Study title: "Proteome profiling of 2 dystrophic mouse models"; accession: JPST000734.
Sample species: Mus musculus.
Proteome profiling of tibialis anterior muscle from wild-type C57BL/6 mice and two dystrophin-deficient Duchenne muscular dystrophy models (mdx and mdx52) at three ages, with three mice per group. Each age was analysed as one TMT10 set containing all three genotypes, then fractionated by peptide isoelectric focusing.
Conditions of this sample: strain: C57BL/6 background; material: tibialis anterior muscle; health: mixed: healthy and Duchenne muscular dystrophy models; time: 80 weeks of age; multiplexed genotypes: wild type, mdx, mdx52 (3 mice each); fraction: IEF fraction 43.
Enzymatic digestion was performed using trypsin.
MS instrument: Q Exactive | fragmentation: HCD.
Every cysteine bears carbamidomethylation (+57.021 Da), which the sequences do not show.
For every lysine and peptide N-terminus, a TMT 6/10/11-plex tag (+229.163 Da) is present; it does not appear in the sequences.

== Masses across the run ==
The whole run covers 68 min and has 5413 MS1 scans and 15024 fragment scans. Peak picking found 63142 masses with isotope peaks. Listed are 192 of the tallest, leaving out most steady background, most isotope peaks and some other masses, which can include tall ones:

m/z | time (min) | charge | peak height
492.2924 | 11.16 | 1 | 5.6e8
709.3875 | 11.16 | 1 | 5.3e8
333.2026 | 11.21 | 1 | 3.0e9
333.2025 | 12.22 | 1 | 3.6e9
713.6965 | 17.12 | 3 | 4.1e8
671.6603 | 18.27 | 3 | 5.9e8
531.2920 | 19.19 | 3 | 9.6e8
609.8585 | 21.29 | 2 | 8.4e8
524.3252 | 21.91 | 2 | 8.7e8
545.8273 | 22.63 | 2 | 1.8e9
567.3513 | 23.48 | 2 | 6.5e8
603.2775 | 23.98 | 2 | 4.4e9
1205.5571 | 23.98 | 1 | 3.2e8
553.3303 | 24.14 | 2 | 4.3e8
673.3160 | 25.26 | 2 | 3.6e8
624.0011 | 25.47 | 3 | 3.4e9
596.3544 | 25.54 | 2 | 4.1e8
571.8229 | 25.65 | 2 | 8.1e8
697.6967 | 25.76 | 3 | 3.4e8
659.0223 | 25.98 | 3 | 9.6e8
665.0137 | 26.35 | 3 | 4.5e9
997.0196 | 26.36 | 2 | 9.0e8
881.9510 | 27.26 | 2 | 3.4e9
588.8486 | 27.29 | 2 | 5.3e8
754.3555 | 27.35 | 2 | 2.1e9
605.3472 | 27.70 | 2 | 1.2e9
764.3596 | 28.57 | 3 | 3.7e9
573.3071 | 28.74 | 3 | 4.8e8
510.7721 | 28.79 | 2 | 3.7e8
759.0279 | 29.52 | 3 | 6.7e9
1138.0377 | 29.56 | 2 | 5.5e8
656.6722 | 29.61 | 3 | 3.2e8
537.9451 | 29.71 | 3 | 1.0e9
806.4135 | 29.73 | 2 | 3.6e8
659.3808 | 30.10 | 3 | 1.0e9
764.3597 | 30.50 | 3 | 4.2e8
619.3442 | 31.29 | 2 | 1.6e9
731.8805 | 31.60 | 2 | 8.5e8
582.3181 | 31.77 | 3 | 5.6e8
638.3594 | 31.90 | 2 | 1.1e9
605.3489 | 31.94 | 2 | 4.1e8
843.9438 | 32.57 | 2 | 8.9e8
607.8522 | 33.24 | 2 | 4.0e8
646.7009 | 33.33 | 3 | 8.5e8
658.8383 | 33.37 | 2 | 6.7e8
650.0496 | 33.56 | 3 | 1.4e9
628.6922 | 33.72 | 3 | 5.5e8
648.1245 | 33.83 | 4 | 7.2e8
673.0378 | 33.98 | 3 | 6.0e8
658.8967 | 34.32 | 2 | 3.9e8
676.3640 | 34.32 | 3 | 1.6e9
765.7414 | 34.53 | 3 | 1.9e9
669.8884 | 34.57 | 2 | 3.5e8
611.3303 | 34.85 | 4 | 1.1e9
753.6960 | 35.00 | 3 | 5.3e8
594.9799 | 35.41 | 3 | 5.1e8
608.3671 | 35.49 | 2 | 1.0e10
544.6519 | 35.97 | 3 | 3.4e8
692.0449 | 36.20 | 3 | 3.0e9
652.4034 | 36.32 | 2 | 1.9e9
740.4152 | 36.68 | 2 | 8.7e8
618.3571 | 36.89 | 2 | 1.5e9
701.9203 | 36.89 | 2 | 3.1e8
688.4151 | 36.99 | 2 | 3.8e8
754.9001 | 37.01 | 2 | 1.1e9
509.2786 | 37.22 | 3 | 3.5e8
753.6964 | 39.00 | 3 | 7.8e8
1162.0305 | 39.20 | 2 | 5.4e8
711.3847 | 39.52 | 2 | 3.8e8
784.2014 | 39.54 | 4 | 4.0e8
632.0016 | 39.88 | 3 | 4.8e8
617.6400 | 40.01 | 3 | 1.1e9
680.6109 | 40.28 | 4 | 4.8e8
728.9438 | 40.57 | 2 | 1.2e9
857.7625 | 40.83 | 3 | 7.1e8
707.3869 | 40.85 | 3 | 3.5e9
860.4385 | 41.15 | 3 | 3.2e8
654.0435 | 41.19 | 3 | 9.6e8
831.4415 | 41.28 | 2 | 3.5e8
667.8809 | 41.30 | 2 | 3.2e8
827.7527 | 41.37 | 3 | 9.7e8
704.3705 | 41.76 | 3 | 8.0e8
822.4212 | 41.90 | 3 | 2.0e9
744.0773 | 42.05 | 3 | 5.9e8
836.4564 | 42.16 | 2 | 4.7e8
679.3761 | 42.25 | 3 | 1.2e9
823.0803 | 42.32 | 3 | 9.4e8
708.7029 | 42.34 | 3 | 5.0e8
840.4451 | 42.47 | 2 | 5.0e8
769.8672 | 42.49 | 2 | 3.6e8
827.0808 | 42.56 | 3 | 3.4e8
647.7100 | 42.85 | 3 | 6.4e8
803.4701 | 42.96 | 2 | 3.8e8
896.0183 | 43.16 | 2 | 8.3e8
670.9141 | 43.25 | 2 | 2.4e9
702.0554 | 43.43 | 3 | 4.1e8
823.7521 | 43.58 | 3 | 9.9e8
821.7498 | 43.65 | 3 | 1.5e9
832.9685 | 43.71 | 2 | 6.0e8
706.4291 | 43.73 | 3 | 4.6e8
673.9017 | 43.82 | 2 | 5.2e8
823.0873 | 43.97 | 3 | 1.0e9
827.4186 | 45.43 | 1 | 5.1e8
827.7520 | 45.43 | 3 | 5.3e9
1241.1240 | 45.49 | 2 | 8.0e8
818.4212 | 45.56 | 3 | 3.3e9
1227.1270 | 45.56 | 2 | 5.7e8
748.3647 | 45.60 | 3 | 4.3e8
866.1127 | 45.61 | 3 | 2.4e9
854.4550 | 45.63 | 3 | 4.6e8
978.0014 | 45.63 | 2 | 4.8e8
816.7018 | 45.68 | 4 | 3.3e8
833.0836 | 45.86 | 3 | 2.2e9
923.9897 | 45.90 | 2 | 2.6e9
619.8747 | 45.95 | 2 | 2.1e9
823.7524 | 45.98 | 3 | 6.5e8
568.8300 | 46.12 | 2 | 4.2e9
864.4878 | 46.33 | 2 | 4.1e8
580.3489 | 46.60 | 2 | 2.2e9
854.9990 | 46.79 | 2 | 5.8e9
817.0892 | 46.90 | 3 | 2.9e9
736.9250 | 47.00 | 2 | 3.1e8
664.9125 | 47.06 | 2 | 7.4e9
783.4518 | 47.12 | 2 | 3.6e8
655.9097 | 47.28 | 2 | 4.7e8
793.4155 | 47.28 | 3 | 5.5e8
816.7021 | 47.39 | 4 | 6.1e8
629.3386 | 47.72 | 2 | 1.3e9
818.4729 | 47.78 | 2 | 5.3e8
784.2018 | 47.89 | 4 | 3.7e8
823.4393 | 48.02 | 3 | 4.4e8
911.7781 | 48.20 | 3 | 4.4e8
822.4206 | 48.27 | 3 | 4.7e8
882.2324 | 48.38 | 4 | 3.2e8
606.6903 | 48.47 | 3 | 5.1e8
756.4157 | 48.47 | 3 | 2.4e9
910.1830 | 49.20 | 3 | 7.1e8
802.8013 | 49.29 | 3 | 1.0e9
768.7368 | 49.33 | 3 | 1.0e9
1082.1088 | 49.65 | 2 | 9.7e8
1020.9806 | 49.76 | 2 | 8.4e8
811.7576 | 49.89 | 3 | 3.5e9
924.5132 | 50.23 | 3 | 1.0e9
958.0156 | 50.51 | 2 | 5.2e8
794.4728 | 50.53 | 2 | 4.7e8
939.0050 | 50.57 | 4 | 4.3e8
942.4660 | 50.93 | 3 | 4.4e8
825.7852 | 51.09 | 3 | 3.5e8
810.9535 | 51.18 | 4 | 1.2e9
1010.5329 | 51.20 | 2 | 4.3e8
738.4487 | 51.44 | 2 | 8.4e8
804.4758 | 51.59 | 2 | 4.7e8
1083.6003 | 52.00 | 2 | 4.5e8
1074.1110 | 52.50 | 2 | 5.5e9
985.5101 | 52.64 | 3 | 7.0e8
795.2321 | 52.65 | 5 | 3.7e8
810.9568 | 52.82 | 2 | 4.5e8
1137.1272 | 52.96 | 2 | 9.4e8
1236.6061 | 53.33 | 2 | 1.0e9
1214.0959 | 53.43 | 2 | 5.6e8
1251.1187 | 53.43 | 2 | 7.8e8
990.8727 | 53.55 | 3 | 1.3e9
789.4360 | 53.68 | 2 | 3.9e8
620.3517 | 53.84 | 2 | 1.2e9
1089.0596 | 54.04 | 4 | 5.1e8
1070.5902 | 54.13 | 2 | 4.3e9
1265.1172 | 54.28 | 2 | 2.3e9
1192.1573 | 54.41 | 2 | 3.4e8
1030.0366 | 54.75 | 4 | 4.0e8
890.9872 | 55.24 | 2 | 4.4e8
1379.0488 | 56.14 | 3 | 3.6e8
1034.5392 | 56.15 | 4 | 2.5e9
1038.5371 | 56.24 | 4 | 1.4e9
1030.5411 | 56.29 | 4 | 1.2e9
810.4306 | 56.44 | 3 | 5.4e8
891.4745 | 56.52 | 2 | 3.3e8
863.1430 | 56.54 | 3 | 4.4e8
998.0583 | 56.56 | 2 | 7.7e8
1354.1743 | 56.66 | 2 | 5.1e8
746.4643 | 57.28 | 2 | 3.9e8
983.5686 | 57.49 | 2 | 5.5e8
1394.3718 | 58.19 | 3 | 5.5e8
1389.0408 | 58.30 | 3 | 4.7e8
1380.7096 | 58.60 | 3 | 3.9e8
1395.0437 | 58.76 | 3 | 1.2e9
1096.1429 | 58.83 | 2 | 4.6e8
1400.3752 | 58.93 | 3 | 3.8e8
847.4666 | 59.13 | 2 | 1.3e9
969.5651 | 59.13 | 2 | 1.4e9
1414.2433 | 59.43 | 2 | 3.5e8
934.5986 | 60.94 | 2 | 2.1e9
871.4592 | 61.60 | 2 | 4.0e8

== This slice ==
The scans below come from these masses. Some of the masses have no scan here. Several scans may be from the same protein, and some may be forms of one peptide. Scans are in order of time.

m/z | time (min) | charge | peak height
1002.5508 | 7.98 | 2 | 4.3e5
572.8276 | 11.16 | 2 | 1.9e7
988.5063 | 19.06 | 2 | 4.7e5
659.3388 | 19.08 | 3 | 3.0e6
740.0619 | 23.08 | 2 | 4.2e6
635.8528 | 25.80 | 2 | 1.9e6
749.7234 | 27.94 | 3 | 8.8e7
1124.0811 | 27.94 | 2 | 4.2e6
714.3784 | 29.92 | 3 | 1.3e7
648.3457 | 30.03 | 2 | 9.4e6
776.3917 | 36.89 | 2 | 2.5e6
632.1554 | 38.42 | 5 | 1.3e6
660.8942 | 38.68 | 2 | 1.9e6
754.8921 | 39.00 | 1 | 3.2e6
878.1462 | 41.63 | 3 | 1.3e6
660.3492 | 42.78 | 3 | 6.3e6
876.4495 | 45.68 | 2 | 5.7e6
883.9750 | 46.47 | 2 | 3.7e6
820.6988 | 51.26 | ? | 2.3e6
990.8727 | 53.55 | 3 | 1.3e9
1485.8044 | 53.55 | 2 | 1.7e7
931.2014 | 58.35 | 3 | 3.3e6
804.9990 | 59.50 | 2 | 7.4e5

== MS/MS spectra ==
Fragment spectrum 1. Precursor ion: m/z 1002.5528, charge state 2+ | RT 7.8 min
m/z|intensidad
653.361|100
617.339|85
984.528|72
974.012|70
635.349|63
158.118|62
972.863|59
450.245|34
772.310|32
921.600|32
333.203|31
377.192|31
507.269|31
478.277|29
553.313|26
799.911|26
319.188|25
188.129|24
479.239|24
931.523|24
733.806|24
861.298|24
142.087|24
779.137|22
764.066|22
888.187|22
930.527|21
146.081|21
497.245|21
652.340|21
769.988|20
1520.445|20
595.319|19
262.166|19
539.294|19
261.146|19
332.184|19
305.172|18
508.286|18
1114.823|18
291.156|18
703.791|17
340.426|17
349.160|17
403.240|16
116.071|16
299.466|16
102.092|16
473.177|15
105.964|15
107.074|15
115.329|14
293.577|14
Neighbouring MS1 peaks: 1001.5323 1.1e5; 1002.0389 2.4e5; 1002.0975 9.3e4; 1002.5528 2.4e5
Identified fragments: none made
ID: unidentified

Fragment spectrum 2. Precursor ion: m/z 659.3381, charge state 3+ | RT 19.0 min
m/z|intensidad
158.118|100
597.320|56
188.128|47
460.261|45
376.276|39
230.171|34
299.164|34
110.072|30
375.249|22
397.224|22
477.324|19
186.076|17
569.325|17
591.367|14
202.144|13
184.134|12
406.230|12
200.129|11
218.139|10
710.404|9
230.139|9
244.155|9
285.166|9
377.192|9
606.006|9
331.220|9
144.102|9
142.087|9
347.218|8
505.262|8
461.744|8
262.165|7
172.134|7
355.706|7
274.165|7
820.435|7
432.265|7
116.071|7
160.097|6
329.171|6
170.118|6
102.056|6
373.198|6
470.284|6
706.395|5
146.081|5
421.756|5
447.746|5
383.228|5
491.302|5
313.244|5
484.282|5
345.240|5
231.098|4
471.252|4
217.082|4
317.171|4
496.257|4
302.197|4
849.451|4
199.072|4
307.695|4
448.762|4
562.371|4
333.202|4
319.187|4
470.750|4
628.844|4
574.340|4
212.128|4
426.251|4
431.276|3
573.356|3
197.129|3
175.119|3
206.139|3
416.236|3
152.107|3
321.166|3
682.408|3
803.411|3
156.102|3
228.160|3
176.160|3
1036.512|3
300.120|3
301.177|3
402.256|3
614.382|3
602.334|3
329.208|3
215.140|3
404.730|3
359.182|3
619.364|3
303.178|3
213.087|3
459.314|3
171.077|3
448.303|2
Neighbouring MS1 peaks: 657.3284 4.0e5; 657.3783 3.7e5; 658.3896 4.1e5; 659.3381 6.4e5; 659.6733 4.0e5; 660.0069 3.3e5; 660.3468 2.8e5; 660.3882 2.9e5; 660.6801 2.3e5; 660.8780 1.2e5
Identified fragments:
* 102.056 = immonium E
* 110.072 = immonium H
* 230.171 = intact tag
* 299.164 = b3++
* 331.220 = b1
* 355.706 = b4++
* 376.276 = y1
* 397.224 = b5-H2O++
* 406.230 = b5++
* 432.265 = a2
* 459.314 = y2-H2O
* 460.261 = b2
* 461.744 = b6-H2O++
* 470.750 = b6++
* 471.252 = b6++ 13C
* 477.324 = y2
* 505.262 = b7-H2O++
* 569.325 = a3
* 573.356 = y3-H2O
* 574.340 = y3-NH3
* 591.367 = y3
* 597.320 = b3
* 682.408 = a4
* 706.395 = y4
* 710.404 = b4
* 803.411 = y5-NH3
* 820.435 = y5
* 1036.512 = y7
ID: TEHLTESENDNTK, 0.99

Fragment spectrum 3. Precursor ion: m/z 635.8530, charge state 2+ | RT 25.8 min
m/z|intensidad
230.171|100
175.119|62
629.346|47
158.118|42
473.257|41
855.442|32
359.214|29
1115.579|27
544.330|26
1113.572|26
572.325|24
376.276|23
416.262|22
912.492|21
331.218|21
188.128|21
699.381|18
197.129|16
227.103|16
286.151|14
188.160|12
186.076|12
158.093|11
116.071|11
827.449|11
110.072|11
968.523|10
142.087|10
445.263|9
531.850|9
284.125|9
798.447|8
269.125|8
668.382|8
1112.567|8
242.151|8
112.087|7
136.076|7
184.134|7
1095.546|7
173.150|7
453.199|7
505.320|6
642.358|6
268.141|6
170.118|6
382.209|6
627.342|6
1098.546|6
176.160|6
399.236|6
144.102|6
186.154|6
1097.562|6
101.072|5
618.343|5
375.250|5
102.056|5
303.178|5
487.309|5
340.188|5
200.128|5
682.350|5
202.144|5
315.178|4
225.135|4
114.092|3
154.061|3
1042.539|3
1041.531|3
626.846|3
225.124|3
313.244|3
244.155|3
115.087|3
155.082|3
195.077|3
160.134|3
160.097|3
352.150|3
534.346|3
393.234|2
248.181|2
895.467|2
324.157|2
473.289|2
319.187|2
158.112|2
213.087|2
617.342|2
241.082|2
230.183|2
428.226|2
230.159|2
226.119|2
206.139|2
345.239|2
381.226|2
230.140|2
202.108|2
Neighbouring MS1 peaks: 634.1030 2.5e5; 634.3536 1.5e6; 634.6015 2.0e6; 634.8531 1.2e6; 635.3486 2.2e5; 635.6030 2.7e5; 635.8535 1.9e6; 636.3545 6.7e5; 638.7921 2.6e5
Identified fragments:
* 101.072 = immonium Q
* 102.056 = immonium E
* 112.087 = immonium R-NH3
* 155.082 = int(GP)
* 158.093 = y1-NH3
* 175.119 = y1
* 227.103 = int(PE)
* 230.171 = intact tag
* 242.151 = int(LQ)
* 284.125 = int(GPE)
* 286.151 = y2-NH3
* 303.178 = y2
* 331.218 = a1
* 340.188 = int(PEL)
* 359.214 = b1
* 399.236 = y3-NH3
* 416.262 = y3
* 445.263 = a2
* 473.257 = b2
* 544.330 = a3
* 572.325 = b3
* 626.846 = prec-H2O++
* 627.342 = prec-NH3++
* 629.346 = b4
* 642.358 = y5
* 682.350 = y6-NH3
* 699.381 = y6
* 798.447 = y7
* 827.449 = a6
* 855.442 = b6
* 895.467 = y8-NH3
* 912.492 = y8
* 968.523 = b7
ID: ENVGPELQR, 0.99

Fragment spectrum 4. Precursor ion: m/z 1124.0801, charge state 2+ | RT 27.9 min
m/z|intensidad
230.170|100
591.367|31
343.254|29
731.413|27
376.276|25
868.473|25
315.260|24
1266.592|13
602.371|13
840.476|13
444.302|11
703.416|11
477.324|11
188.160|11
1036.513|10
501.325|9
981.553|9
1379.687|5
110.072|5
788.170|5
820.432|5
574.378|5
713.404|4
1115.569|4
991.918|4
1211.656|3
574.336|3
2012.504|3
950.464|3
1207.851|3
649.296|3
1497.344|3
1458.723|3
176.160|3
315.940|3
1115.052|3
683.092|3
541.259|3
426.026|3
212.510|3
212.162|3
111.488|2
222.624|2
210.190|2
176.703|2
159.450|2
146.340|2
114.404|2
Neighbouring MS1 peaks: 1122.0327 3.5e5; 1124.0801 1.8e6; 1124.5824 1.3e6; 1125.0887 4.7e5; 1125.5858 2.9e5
Relative to scan 2, this peptide measures about 271.15 Da heavier. Shared peaks include scan 2's y1, y2, y3, y5 and y7. Moved by the same mass: scan 2's b1 to 602.371 (b4 here), b2 to 731.413 (b5 here), b3 to 868.473 (b6 here), b4 to 981.553 (b7 here).
Identified fragments:
* 110.072 = immonium H
* 230.170 = intact tag
* 315.260 = a1
* 343.254 = b1
* 376.276 = y1
* 444.302 = b2
* 477.324 = y2
* 501.325 = b3
* 574.336 = y3-NH3
* 574.378 = a4
* 591.367 = y3
* 602.371 = b4
* 703.416 = a5
* 713.404 = b5-H2O
* 731.413 = b5
* 820.432 = y5
* 840.476 = a6
* 868.473 = b6
* 981.553 = b7
* 1036.513 = y7
* 1115.569 = prec-NH3++
* 1211.656 = b9
* 1266.592 = y9
* 1379.687 = y10
ID: ITGTEHLTESENDNTK, 0.99

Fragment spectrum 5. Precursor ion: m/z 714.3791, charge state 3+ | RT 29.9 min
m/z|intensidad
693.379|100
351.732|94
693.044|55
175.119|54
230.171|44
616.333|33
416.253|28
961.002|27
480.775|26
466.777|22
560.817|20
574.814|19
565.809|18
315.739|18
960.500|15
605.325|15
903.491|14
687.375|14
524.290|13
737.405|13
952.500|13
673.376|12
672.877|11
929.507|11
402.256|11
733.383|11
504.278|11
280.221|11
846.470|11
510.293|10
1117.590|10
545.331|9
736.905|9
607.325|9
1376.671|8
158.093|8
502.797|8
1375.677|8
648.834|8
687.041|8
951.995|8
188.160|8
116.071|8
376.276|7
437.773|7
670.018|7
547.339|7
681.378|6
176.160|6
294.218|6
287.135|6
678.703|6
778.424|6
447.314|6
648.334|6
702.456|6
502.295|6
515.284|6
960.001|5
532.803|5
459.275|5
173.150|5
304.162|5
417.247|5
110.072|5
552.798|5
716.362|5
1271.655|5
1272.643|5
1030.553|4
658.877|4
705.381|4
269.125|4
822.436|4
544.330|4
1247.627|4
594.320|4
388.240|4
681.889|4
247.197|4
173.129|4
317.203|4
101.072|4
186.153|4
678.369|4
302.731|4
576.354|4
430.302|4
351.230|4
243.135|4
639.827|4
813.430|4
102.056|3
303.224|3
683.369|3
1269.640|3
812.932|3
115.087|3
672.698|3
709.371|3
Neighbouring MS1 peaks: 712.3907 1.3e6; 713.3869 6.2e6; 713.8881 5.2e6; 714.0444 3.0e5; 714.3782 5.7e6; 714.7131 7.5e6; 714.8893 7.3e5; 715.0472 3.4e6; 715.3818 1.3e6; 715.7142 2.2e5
Identified fragments:
* 101.072 = immonium Q
* 102.056 = immonium E
* 158.093 = y1-NH3
* 175.119 = y1
* 230.171 = intact tag
* 287.135 = y2-NH3
* 294.218 = b1++
* 304.162 = y2
* 351.732 = b2++
* 416.253 = b3++
* 417.247 = y3
* 480.775 = b4++
* 504.278 = y4
* 515.284 = b5-H2O++
* 524.290 = b5++
* 565.809 = b6-H2O++
* 574.814 = b6++
* 605.325 = y5
* 648.334 = b7++
* 648.834 = b7++ 13C
* 693.044 = prec-CH4SO+++
* 693.379 = prec-CH4SO+++ 13C
* 702.456 = b2
* 716.362 = y6-NH3
* 733.383 = y6
* 846.470 = y7
* 929.507 = y8-CH4SO
* 1030.553 = b5-NH3
* 1117.590 = y10-CH4SO
* 1375.677 = y12-CH4SO
* 1376.671 = y12-CH4SO 13C
ID: KDEESTM(+15.99)LQTSLER, 0.99

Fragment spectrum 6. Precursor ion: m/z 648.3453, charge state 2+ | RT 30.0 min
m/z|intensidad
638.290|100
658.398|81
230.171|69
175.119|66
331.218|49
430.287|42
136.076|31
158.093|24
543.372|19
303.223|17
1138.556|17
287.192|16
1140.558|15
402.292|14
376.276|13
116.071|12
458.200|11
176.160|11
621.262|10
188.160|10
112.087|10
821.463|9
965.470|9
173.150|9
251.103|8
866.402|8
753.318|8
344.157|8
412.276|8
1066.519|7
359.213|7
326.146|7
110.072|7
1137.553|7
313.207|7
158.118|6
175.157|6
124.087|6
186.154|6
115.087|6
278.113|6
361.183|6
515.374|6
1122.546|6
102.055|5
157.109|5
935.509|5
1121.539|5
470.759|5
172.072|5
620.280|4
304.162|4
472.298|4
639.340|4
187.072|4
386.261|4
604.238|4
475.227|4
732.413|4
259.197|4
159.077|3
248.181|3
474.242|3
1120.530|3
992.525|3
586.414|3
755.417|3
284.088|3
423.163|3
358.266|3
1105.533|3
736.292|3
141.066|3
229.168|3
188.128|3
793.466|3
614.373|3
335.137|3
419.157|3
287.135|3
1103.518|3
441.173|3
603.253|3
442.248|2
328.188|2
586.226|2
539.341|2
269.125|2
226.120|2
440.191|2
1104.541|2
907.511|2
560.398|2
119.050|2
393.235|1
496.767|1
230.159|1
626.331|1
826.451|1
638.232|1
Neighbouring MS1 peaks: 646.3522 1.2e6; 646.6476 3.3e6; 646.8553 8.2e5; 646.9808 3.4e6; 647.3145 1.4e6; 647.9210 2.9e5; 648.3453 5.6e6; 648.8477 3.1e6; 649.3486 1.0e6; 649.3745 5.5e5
Identified fragments:
* 102.055 = immonium E
* 112.087 = immonium R-NH3
* 136.076 = immonium Y
* 157.109 = y1-H2O
* 158.093 = y1-NH3
* 159.077 = int(GE-CO)
* 172.072 = int(NG)
* 175.119 = y1
* 187.072 = int(GE)
* 230.171 = intact tag
* 278.113 = int(YN)
* 287.135 = y2-NH3
* 303.223 = a1
* 304.162 = y2
* 328.188 = int(VID)
* 331.218 = b1
* 335.137 = int(YNG)
* 344.157 = y3-NH3
* 361.183 = y3
* 402.292 = a2
* 412.276 = b2-H2O
* 430.287 = b2
* 458.200 = y4-NH3
* 475.227 = y4
* 515.374 = a3
* 543.372 = b3
* 620.280 = y5-H2O
* 621.262 = y5-NH3
* 638.290 = y5
* 639.340 = prec-H2O++
* 658.398 = b4
* 736.292 = y6-NH3
* 753.318 = y6
* 793.466 = a5
* 821.463 = b5
* 866.402 = y7
* 907.511 = a6
* 935.509 = b6
* 965.470 = y8
* 992.525 = b7
* 1104.541 = b8-NH3
ID: TVIDYNGER, 0.99

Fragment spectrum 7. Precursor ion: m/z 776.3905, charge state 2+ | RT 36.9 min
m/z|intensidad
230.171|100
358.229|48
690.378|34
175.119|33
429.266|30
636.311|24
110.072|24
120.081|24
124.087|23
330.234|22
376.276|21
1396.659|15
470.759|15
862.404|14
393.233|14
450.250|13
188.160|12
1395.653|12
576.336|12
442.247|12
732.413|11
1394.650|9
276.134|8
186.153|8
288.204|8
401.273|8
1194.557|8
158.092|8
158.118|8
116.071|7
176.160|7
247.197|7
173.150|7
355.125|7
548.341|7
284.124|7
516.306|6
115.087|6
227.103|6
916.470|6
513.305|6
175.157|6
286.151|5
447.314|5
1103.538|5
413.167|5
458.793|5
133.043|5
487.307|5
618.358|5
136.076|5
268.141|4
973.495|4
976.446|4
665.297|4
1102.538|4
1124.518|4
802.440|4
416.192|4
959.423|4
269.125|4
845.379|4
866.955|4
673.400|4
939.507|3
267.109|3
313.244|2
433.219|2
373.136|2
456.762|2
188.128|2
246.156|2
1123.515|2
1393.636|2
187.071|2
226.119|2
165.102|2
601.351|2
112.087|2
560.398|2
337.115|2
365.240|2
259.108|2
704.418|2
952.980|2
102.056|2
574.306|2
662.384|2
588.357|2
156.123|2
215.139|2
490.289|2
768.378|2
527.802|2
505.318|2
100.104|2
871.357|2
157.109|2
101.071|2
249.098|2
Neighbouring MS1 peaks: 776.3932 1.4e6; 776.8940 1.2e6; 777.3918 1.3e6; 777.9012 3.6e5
Identified fragments:
* 101.071 = immonium Q
* 102.056 = immonium E
* 112.087 = immonium R-NH3
* 120.081 = immonium F
* 157.109 = y1-H2O
* 158.092 = y1-NH3
* 175.119 = y1
* 230.171 = intact tag
* 284.124 = int(PEG)
* 286.151 = y2-NH3
* 330.234 = a1
* 358.229 = b1
* 401.273 = a2
* 413.167 = int(PEGE)
* 429.266 = b2
* 433.219 = y3-NH3
* 450.250 = y3
* 548.341 = a3
* 576.336 = b3
* 636.311 = y5
* 662.384 = a4
* 690.378 = b4
* 845.379 = y7-NH3
* 862.404 = y7
* 916.470 = b6
* 959.423 = y8-NH3
* 973.495 = b7
* 976.446 = y8
* 1102.538 = b8
* 1103.538 = b8 13C
* 1123.515 = y9
* 1194.557 = y10
ID: QAFNPEGEFQR, 0.99

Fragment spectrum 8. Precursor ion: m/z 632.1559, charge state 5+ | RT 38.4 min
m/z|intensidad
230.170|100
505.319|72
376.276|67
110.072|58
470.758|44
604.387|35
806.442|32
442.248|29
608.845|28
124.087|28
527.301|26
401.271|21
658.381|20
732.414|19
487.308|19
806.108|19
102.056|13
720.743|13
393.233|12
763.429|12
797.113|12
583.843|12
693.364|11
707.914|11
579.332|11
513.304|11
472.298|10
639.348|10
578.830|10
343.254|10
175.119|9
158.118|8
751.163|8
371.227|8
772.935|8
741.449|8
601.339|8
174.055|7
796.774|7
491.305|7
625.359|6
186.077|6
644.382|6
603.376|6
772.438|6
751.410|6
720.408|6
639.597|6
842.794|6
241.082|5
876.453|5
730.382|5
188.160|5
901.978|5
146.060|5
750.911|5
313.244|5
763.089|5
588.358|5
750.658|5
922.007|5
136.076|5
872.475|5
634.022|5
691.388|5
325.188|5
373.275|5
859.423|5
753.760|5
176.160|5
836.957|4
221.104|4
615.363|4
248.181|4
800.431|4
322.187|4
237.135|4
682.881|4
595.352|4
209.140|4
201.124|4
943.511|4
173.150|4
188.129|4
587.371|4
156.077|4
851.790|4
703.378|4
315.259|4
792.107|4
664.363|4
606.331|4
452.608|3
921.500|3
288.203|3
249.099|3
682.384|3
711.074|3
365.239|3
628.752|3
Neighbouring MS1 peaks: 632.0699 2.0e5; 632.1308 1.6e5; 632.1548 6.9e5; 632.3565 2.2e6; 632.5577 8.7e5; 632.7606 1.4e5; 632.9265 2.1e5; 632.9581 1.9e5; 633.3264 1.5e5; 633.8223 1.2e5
Identified fragments:
* 102.056 = immonium E
* 110.072 = immonium H
* 230.170 = intact tag
* 315.259 = a1
* 343.254 = b1
* 371.227 = y4++
* 376.276 = y1
* 452.608 = y7+++
* 472.298 = b2
* 487.308 = y2-H2O
* 505.319 = y2
* 601.339 = b3
* 604.387 = y3
* 608.845 = b6++
* 615.363 = int(EKQ)
* 628.752 = prec-NH3^5
* 658.381 = b7++
* 707.914 = b8++
* 720.408 = b12+++
* 720.743 = b12+++ 13C
* 730.382 = b4
* 741.449 = y4
* 763.089 = b13+++
* 763.429 = b9-H2O++
* 772.438 = b9++
* 772.935 = b9++ 13C
* 806.108 = b14+++
* 806.442 = b14+++ 13C
* 836.957 = b10++
* 851.790 = b15+++
* 859.423 = b5
* 921.500 = y11++
* 922.007 = y11++ 13C
ID: LEEEEKVVEEEKQEHVEK, 0.99

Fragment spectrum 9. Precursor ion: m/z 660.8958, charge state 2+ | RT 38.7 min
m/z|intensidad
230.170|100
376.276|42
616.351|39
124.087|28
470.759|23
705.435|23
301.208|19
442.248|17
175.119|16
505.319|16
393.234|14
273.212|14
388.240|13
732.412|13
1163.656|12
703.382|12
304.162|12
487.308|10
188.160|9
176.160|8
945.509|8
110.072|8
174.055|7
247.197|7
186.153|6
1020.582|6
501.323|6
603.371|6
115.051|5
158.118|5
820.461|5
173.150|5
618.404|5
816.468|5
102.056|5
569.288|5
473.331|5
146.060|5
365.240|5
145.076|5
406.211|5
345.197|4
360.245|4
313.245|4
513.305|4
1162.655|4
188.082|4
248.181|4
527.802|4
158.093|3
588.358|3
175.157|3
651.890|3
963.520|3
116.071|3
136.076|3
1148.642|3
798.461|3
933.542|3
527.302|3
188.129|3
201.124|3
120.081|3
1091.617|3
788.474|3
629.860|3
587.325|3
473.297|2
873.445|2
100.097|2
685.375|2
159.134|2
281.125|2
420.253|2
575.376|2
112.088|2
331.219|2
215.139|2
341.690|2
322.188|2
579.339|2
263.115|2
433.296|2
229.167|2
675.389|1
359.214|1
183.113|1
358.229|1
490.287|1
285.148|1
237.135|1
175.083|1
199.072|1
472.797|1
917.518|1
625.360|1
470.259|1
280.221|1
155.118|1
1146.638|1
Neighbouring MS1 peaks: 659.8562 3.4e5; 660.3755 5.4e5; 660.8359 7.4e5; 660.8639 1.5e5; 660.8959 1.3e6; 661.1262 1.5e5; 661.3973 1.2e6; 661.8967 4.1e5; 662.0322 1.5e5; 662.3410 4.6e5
Identified fragments:
* 102.056 = immonium E
* 230.170 = intact tag
* 273.212 = a1
* 301.208 = b1
* 360.245 = a2
* 376.276 = y1
* 388.240 = b2
* 473.331 = a3
* 487.308 = y2-H2O
* 501.323 = b3
* 505.319 = y2
* 588.358 = a4
* 616.351 = b4
* 618.404 = y3
* 651.890 = prec-H2O++
* 675.389 = a5
* 685.375 = b5-H2O
* 703.382 = b5
* 705.435 = y4
* 788.474 = a6
* 798.461 = b6-H2O
* 816.468 = b6
* 820.461 = y5
* 917.518 = a7
* 933.542 = y6
* 945.509 = b7
* 1020.582 = y7
ID: ASLDSLEK, 0.99

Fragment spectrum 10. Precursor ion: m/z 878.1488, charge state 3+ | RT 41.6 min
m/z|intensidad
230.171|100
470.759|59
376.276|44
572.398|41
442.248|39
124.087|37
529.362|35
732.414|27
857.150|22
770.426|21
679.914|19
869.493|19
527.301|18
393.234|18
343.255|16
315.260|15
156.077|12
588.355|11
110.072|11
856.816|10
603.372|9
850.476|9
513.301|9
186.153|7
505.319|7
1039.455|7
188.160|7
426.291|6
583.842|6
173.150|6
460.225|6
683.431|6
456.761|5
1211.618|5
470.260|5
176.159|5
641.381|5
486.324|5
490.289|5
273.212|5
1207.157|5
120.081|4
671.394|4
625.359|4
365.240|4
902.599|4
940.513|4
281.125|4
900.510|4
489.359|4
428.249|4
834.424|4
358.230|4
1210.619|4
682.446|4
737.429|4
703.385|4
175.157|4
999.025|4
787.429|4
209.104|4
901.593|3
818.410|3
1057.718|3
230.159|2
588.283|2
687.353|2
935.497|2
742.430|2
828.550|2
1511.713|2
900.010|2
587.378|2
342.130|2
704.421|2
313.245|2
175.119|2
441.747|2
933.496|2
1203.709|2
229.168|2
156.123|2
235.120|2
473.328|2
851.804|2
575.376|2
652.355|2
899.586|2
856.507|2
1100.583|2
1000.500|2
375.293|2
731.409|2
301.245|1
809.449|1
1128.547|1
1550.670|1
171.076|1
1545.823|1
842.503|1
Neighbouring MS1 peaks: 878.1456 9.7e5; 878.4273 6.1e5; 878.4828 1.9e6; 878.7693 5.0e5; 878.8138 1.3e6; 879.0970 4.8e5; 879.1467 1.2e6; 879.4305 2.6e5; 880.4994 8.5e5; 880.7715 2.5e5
Identified fragments:
* 230.171 = intact tag
* 315.260 = a1
* 342.130 = int(PED)
* 343.255 = b1
* 376.276 = y1
* 426.291 = b2-CH4SO
* 490.289 = b2
* 529.362 = y5++
* 572.398 = y3
* 641.381 = b4-CH4SO
* 679.914 = y7++
* 682.446 = y4-H2O
* 683.431 = y4-NH3
* 737.429 = y8++
* 770.426 = b5-CH4SO
* 787.429 = int(WDKQ)
* 834.424 = b5
* 850.476 = y10++
* 856.816 = prec-CH4SO+++
* 857.150 = prec-CH4SO+++ 13C
* 869.493 = b6-CH4SO
* 900.010 = y11++
* 900.510 = y11++ 13C
* 933.496 = b6
* 1000.500 = int(PEDWDK)
* 1057.718 = y5
* 1210.619 = b9-CH4SO
* 1211.618 = b9-CH4SO 13C
ID: LM(+15.99)SQEVPEDWDKQPVK, 0.99

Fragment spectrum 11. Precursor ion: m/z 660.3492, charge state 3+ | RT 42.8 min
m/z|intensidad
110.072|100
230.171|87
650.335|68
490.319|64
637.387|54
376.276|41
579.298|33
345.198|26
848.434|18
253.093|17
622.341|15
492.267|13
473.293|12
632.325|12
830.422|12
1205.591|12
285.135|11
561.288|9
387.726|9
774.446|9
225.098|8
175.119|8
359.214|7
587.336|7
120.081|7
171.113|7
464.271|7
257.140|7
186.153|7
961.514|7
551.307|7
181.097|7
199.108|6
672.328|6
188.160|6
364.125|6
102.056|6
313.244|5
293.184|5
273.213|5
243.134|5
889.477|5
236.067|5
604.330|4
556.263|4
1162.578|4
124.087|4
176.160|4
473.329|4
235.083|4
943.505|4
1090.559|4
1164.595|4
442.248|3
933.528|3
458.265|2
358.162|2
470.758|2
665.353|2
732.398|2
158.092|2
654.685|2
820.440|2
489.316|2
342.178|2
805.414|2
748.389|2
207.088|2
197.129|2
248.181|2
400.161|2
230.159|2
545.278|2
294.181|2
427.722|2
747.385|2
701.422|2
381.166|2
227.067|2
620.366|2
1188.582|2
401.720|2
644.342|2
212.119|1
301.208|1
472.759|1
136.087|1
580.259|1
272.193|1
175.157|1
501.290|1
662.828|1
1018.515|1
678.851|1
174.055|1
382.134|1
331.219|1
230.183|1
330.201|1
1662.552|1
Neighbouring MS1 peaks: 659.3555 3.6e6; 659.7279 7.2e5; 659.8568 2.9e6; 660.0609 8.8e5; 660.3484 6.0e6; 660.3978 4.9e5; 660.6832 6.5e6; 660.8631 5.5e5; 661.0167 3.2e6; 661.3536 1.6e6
Identified fragments:
* 102.056 = immonium E
* 110.072 = immonium H
* 120.081 = immonium F
* 171.113 = int(PT-CO)
* 181.097 = int(PT-H2O)
* 199.108 = int(PT)
* 225.098 = int(DH-CO)
* 230.171 = intact tag
* 243.134 = int(LE)
* 253.093 = int(DH)
* 257.140 = int(HF-CO)
* 285.135 = int(HF)
* 345.198 = b1
* 358.162 = int(LED)
* 364.125 = int(EDH-H2O)
* 376.276 = y1
* 382.134 = int(EDH)
* 387.726 = y4++
* 400.161 = int(DHF)
* 464.271 = a2
* 473.293 = y2-NH3
* 490.319 = y2
* 492.267 = b2
* 551.307 = a3
* 556.263 = int(PTLED)
* 561.288 = b3-H2O
* 579.298 = b3
* 620.366 = y3-NH3
* 622.341 = a4
* 632.325 = b4-H2O
* 637.387 = y3
* 650.335 = b4
* 662.828 = b10-H2O++
* 665.353 = y9++
* 747.385 = b5
* 774.446 = y4
* 820.440 = a6
* 830.422 = b6-H2O
* 848.434 = b6
* 889.477 = y5
* 933.528 = a7
* 943.505 = b7-H2O
* 961.514 = b7
* 1018.515 = y6
* 1090.559 = b8
* 1205.591 = b9
ID: DFSAPTLEDHFNK, 0.99

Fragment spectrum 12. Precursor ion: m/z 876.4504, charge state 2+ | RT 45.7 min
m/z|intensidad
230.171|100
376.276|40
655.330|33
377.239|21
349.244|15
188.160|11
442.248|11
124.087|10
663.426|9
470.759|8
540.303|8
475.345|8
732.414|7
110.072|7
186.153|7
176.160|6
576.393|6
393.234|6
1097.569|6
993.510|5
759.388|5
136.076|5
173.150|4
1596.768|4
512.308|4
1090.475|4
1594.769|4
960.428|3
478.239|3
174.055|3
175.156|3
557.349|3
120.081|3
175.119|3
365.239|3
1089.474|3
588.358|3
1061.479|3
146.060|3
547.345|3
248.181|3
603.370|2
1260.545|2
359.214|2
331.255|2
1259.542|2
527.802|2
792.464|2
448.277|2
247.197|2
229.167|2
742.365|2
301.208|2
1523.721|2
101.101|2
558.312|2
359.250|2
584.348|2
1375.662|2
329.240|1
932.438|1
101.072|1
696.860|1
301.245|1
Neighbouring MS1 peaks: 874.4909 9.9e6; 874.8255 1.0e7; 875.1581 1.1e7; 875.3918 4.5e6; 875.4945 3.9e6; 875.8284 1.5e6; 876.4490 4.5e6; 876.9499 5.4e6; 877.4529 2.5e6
Identified fragments:
* 120.081 = immonium F
* 136.076 = immonium Y
* 230.171 = intact tag
* 349.244 = a1
* 359.250 = y1-NH3
* 376.276 = y1
* 377.239 = b1
* 475.345 = y2
* 512.308 = a2
* 540.303 = b2
* 576.393 = y3
* 655.330 = b3
* 663.426 = y4
* 742.365 = b4
* 792.464 = y5
* 932.438 = a5
* 960.428 = b5
* 993.510 = y6-NH3
* 1061.479 = a6
* 1089.474 = b6
* 1090.475 = b6 13C
* 1097.569 = y7
* 1259.542 = b8-H2O
* 1260.545 = b8-H2O 13C
* 1375.662 = y9
ID: FYDSW(+31.99)ESTVK, 0.90

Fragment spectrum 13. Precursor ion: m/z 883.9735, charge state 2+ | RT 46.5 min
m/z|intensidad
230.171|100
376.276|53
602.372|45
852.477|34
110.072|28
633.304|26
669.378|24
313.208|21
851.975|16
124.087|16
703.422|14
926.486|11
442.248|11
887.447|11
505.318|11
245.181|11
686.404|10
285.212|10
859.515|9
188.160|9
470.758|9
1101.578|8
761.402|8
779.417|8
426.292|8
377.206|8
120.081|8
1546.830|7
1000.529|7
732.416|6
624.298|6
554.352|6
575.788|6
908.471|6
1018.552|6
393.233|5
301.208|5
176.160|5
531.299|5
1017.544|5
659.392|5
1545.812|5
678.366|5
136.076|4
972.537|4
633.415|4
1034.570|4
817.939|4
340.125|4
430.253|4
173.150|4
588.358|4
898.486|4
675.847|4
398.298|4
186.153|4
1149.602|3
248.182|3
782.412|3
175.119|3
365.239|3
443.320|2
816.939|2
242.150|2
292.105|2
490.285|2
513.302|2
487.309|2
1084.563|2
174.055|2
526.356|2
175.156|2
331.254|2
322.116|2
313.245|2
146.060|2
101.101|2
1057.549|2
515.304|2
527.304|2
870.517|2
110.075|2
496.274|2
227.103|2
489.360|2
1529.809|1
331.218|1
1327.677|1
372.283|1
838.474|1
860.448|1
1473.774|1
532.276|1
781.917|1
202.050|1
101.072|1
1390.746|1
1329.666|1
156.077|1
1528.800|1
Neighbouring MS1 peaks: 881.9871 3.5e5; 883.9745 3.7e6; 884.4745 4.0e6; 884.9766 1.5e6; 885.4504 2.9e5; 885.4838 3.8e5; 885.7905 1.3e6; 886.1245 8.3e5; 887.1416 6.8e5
Identified fragments:
* 101.072 = immonium Q
* 230.171 = intact tag
* 376.276 = y1
* 377.206 = b1
* 426.292 = b2-CH4SO
* 487.309 = y2-H2O
* 490.285 = b2
* 505.318 = y2
* 554.352 = b3-CH4SO
* 602.372 = y3
* 669.378 = b4-CH4SO
* 703.422 = y4
* 851.975 = prec-CH4SO++
* 887.447 = b5-CH4SO
* 1000.529 = b6-CH4SO
* 1017.544 = y6-NH3
* 1018.552 = y6-NH3 13C
* 1034.570 = y6
* 1101.578 = b7-CH4SO
* 1149.602 = y7
* 1327.677 = b9-CH4SO
* 1390.746 = y9
ID: M(+15.99)LQDW(+31.99)ITPEK, 0.90

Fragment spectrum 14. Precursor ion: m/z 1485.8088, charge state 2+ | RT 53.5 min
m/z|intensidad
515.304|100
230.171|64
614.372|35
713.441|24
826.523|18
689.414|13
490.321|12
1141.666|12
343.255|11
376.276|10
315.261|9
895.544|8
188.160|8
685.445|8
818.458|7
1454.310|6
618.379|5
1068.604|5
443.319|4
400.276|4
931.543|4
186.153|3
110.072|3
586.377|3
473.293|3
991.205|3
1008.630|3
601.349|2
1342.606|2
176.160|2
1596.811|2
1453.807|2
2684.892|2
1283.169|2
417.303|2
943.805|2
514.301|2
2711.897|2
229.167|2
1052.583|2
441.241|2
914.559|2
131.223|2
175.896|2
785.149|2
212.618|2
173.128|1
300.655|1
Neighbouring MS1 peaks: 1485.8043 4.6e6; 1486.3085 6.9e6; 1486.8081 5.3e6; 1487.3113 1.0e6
Identified fragments:
* 110.072 = immonium H
* 230.171 = intact tag
* 315.261 = a1
* 343.255 = b1
* 376.276 = y1
* 400.276 = b2
* 473.293 = y2-NH3
* 490.321 = y2
* 515.304 = b3
* 586.377 = a4
* 601.349 = y3-NH3
* 614.372 = b4
* 618.379 = y3
* 685.445 = a5
* 689.414 = y4
* 713.441 = b5
* 818.458 = y5
* 826.523 = b6
* 895.544 = b7-H2O
* 931.543 = y6
* 1008.630 = b8-H2O
* 1068.604 = y7
* 1141.666 = b9
* 1453.807 = prec-CH4SO++
* 1454.310 = prec-CH4SO++ 13C
ID: IGDVVLSIDGISAQGM(+15.99)THLEAQNK, 0.99

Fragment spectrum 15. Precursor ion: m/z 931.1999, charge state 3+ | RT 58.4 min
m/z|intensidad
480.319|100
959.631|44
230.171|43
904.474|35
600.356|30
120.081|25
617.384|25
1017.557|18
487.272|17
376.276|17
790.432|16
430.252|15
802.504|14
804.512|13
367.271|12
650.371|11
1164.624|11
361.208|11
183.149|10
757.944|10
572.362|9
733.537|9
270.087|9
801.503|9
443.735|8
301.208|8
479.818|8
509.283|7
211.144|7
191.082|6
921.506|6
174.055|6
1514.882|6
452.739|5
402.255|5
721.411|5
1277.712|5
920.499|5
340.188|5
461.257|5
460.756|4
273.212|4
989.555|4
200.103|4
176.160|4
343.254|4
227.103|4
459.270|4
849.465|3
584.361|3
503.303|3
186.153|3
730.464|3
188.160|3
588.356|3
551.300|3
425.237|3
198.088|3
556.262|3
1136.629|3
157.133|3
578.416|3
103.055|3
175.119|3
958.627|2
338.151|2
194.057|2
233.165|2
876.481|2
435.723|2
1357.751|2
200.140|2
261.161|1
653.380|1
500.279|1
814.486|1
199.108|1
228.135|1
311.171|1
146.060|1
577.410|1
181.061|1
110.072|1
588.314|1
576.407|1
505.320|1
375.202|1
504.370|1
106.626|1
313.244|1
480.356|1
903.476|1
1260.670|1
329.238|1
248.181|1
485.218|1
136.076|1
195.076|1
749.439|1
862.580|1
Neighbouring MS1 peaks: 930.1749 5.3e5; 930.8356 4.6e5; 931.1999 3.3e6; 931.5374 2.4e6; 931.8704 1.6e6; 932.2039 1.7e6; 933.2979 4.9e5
Identified fragments:
* 120.081 = immonium F
* 183.149 = int(LP-CO)
* 199.108 = int(PE-CO)
* 200.140 = int(NL-CO)
* 211.144 = int(LP)
* 227.103 = int(PE)
* 228.135 = int(NL)
* 230.171 = intact tag
* 233.165 = int(LF-CO)
* 261.161 = int(LF)
* 273.212 = a1
* 301.208 = b1
* 340.188 = int(PLE)
* 367.271 = y2++
* 375.202 = int(NLF)
* 376.276 = y1
* 402.255 = a2
* 430.252 = b2
* 480.319 = y4++
* 487.272 = b3
* 556.262 = int(PLETD)
* 572.362 = a4
* 584.361 = int(PEK)
* 588.356 = y6++
* 600.356 = b4
* 733.537 = y2
* 749.439 = y9-NH3++
* 757.944 = y9++
* 790.432 = b5
* 814.486 = y10++
* 862.580 = y3
* 876.481 = a6
* 904.474 = b6
* 959.631 = y4
* 1017.557 = b7
* 1136.629 = a8
* 1164.624 = b8
* 1277.712 = b9
* 1514.882 = y9
ID: AEGLW(+3.99)NLFLPLETDPEKK, 0.90

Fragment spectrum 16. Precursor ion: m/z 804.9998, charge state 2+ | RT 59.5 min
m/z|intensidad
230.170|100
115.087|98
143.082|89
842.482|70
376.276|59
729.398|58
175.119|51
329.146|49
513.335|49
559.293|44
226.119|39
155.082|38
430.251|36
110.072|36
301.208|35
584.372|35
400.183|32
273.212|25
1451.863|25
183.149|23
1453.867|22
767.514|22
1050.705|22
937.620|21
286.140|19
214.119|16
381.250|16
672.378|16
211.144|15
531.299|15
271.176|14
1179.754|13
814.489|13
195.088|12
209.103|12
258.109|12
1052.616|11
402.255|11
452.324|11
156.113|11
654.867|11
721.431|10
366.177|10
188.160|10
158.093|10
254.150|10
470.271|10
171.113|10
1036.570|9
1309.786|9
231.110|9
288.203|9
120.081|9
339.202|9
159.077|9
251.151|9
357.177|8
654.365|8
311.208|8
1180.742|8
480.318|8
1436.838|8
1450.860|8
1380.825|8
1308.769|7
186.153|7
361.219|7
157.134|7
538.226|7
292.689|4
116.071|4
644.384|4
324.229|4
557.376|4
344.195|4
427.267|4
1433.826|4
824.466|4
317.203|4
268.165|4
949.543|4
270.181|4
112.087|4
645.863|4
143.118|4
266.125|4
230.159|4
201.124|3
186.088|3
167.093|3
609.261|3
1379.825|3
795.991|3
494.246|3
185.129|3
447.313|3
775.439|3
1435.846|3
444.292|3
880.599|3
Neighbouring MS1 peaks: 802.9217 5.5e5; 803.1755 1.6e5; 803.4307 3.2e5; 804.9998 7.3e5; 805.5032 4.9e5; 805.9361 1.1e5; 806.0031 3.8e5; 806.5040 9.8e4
Identified fragments:
* 112.087 = immonium R-NH3
* 158.093 = y1-NH3
* 175.119 = y1
* 230.170 = intact tag
* 268.165 = int(GLP)
* 270.181 = int(LGV)
* 271.176 = y2-NH3
* 273.212 = a1
* 288.203 = y2
* 301.208 = b1
* 324.229 = int(LPI)
* 381.250 = int(LGLP)
* 402.255 = a2
* 427.267 = y4-NH3
* 430.251 = b2
* 444.292 = y4
* 480.318 = int(PILGV)
* 531.299 = a3
* 557.376 = y5
* 559.293 = b3
* 644.384 = a4
* 654.365 = b4-H2O
* 672.378 = b4
* 729.398 = b5
* 767.514 = y7
* 795.991 = prec-H2O++
* 814.489 = a6
* 824.466 = b6-H2O
* 842.482 = b6
* 880.599 = y8
* 937.620 = y9
* 1050.705 = y10
* 1052.616 = b8
* 1179.754 = y11
ID: AEELGLPILGVLR, 0.99

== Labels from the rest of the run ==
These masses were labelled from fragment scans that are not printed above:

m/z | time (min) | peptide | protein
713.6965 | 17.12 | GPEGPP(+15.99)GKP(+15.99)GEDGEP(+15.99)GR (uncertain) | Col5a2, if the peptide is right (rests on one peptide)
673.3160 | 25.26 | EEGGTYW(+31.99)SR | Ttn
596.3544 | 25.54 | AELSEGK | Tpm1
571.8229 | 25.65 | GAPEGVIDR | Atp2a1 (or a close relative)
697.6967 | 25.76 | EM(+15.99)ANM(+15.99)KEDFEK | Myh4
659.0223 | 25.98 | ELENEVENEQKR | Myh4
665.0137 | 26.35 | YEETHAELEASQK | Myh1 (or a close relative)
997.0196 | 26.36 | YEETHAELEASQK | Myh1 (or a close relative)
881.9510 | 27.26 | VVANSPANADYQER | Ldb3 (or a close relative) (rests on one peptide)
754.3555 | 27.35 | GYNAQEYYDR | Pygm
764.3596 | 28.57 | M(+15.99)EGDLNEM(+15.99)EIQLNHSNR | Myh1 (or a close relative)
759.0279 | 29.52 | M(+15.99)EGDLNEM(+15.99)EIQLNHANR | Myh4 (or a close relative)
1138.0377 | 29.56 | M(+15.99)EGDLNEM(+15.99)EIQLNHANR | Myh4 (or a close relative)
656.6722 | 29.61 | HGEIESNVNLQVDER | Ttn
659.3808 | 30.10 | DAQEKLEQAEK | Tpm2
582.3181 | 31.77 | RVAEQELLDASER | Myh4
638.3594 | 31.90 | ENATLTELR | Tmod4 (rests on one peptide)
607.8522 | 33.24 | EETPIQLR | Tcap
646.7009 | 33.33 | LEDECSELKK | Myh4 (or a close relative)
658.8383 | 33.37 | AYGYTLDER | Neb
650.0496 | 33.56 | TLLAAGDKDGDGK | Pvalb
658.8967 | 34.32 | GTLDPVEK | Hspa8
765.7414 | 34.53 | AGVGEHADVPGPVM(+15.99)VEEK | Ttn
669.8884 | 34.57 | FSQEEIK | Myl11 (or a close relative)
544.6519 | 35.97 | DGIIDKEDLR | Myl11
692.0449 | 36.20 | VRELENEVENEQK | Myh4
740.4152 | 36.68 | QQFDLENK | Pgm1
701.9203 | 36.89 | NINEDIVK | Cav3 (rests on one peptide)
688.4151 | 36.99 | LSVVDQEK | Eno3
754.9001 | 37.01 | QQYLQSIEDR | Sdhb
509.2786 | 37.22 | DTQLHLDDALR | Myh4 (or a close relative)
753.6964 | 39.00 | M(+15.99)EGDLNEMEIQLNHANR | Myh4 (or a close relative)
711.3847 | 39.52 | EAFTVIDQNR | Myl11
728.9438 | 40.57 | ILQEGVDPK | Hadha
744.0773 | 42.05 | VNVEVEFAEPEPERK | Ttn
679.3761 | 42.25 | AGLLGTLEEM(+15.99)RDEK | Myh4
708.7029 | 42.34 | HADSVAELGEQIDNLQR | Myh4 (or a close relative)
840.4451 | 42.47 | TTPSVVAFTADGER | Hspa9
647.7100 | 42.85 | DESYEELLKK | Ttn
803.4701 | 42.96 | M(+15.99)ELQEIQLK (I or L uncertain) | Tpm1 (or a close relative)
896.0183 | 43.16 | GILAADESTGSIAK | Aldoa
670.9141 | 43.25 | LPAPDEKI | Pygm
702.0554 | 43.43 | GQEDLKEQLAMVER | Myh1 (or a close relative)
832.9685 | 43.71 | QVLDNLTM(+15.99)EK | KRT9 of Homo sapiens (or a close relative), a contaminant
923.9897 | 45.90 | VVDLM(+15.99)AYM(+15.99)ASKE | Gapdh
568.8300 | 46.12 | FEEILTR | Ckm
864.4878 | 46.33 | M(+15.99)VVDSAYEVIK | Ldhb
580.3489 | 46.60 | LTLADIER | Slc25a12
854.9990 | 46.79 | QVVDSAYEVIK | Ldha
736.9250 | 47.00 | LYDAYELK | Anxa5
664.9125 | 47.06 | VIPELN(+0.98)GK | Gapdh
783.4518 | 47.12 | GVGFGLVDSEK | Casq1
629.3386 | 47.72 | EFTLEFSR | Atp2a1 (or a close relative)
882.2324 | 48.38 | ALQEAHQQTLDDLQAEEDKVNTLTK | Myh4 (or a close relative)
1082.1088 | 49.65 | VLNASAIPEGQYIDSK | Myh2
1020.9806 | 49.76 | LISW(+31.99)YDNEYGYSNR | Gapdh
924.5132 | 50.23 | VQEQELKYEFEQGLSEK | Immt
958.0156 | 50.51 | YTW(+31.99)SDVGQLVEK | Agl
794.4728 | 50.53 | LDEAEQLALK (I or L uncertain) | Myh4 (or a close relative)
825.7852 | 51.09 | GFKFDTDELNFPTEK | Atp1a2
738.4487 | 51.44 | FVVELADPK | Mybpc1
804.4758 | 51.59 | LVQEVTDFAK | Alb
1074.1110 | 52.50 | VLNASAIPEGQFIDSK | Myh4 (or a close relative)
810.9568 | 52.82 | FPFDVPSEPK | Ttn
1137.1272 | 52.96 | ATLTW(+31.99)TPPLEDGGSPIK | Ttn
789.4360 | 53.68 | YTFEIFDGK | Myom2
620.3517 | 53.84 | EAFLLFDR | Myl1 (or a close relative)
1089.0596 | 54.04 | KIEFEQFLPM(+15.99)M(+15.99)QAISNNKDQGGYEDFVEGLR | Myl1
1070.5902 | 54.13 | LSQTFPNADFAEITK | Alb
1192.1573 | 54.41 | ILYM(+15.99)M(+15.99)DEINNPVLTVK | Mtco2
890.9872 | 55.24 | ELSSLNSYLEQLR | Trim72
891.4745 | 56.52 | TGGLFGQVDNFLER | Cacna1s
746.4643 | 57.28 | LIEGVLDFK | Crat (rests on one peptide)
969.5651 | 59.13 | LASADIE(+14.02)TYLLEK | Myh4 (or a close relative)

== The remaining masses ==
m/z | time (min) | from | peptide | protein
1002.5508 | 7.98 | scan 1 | no label | -
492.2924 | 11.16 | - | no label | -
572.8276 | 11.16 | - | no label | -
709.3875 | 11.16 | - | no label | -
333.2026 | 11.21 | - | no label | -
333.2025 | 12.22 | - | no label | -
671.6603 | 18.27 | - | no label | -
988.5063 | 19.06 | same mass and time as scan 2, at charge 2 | TEHLTESENDNTK | Pdlim5
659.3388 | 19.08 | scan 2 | TEHLTESENDNTK | Pdlim5
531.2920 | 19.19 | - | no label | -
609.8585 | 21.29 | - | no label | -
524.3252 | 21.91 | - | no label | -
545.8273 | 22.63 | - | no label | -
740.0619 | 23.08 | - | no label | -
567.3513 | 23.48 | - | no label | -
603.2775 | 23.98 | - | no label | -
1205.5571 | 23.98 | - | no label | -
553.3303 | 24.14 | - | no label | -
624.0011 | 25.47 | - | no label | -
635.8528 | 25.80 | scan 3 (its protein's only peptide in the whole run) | ENVGPELQR | Xpnpep2 (rests on one peptide)
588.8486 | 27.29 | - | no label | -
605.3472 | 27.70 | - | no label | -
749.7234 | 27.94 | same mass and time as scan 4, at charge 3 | ITGTEHLTESENDNTK | Pdlim5
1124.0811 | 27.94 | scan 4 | ITGTEHLTESENDNTK | Pdlim5
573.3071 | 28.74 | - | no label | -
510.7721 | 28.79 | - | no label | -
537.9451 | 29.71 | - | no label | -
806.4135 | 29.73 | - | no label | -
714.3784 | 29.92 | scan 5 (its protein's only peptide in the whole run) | KDEESTM(+15.99)LQTSLER | Fyco1 (rests on one peptide)
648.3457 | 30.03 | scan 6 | TVIDYNGER | P4hb
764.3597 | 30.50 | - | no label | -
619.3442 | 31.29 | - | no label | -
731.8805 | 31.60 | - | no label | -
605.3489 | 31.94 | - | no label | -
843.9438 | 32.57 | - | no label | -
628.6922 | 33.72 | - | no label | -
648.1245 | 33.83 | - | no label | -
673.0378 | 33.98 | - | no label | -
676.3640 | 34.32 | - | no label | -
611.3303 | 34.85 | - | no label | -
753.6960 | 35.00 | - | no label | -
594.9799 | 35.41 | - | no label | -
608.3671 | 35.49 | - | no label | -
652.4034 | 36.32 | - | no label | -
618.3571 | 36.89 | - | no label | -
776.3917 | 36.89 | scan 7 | QAFNPEGEFQR | Myot
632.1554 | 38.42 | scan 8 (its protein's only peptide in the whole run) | LEEEEKVVEEEKQEHVEK | Macf1 (rests on one peptide)
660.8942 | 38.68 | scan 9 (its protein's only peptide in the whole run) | ASLDSLEK | Mettl22 (rests on one peptide)
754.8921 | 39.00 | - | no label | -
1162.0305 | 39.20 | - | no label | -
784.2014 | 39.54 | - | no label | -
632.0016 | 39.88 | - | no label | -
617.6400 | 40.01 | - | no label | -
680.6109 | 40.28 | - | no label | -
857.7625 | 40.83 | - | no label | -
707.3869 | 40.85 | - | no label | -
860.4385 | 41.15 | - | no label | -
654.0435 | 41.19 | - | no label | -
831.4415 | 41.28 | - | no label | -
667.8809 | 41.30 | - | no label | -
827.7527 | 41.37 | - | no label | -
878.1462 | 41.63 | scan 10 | LM(+15.99)SQEVPEDWDKQPVK | P4hb
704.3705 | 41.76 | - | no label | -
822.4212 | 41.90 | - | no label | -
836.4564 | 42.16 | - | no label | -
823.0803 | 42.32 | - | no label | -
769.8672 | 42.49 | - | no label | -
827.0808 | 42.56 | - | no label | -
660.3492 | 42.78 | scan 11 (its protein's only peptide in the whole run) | DFSAPTLEDHFNK | Mfap1a (rests on one peptide)
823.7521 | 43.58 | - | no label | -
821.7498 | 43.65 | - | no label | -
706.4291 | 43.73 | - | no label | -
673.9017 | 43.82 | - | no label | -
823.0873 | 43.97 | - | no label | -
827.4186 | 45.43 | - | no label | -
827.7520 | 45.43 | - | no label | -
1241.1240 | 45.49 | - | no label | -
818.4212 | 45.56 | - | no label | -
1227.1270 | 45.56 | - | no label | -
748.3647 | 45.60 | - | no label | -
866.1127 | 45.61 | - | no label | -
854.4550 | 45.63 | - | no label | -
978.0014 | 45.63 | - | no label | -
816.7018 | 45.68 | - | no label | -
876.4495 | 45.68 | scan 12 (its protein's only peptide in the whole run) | FYDSW(+31.99)ESTVK | Wnk1 (rests on one peptide)
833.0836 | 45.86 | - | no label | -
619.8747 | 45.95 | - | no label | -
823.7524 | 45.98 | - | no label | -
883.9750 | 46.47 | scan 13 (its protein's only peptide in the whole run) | M(+15.99)LQDW(+31.99)ITPEK | Enpep (rests on one peptide)
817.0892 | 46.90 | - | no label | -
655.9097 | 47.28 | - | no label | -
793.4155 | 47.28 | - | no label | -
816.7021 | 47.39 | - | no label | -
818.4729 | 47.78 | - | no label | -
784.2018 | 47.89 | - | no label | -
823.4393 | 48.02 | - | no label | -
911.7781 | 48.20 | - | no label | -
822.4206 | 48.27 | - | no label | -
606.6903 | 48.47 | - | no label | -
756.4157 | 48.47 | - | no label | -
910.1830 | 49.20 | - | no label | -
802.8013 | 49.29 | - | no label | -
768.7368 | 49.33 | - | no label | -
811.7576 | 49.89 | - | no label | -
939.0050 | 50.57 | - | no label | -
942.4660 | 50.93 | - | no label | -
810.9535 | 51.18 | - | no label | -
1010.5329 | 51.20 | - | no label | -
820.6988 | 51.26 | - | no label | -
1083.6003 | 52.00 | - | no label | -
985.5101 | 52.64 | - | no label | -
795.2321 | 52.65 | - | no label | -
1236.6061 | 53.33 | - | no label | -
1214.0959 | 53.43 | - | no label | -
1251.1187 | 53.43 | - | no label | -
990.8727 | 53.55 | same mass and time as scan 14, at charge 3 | IGDVVLSIDGISAQGM(+15.99)THLEAQNK | Pdlim5
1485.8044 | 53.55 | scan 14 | IGDVVLSIDGISAQGM(+15.99)THLEAQNK | Pdlim5
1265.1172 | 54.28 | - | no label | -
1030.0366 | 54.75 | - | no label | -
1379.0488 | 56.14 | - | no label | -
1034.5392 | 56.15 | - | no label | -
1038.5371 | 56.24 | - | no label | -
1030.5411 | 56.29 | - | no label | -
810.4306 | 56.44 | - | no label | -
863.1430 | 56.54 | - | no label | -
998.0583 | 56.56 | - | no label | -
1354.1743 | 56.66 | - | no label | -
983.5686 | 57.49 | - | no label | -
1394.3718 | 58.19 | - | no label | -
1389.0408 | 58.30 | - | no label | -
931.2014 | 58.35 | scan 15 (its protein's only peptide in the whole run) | AEGLW(+3.99)NLFLPLETDPEKK | Acad12 (rests on one peptide)
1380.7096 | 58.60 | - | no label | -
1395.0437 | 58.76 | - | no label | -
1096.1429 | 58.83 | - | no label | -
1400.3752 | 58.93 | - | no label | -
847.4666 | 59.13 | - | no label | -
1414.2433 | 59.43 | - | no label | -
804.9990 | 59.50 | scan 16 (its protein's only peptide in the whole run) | AEELGLPILGVLR | Acaa1a (or a close relative) (rests on one peptide)
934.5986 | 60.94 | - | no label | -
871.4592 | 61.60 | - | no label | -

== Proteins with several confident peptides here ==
- Scans 2, 4 and 14: 3 peptides of PDZ and LIM domain protein 5 (Pdlim5, Q8CI51). These scans cover residues 46-69 and 289-304 of its 591 residues.
- Scans 6 and 10: 2 peptides of Protein disulfide-isomerase (P4hb, P09103). These scans cover residues 357-372 and 455-463 of its 509 residues.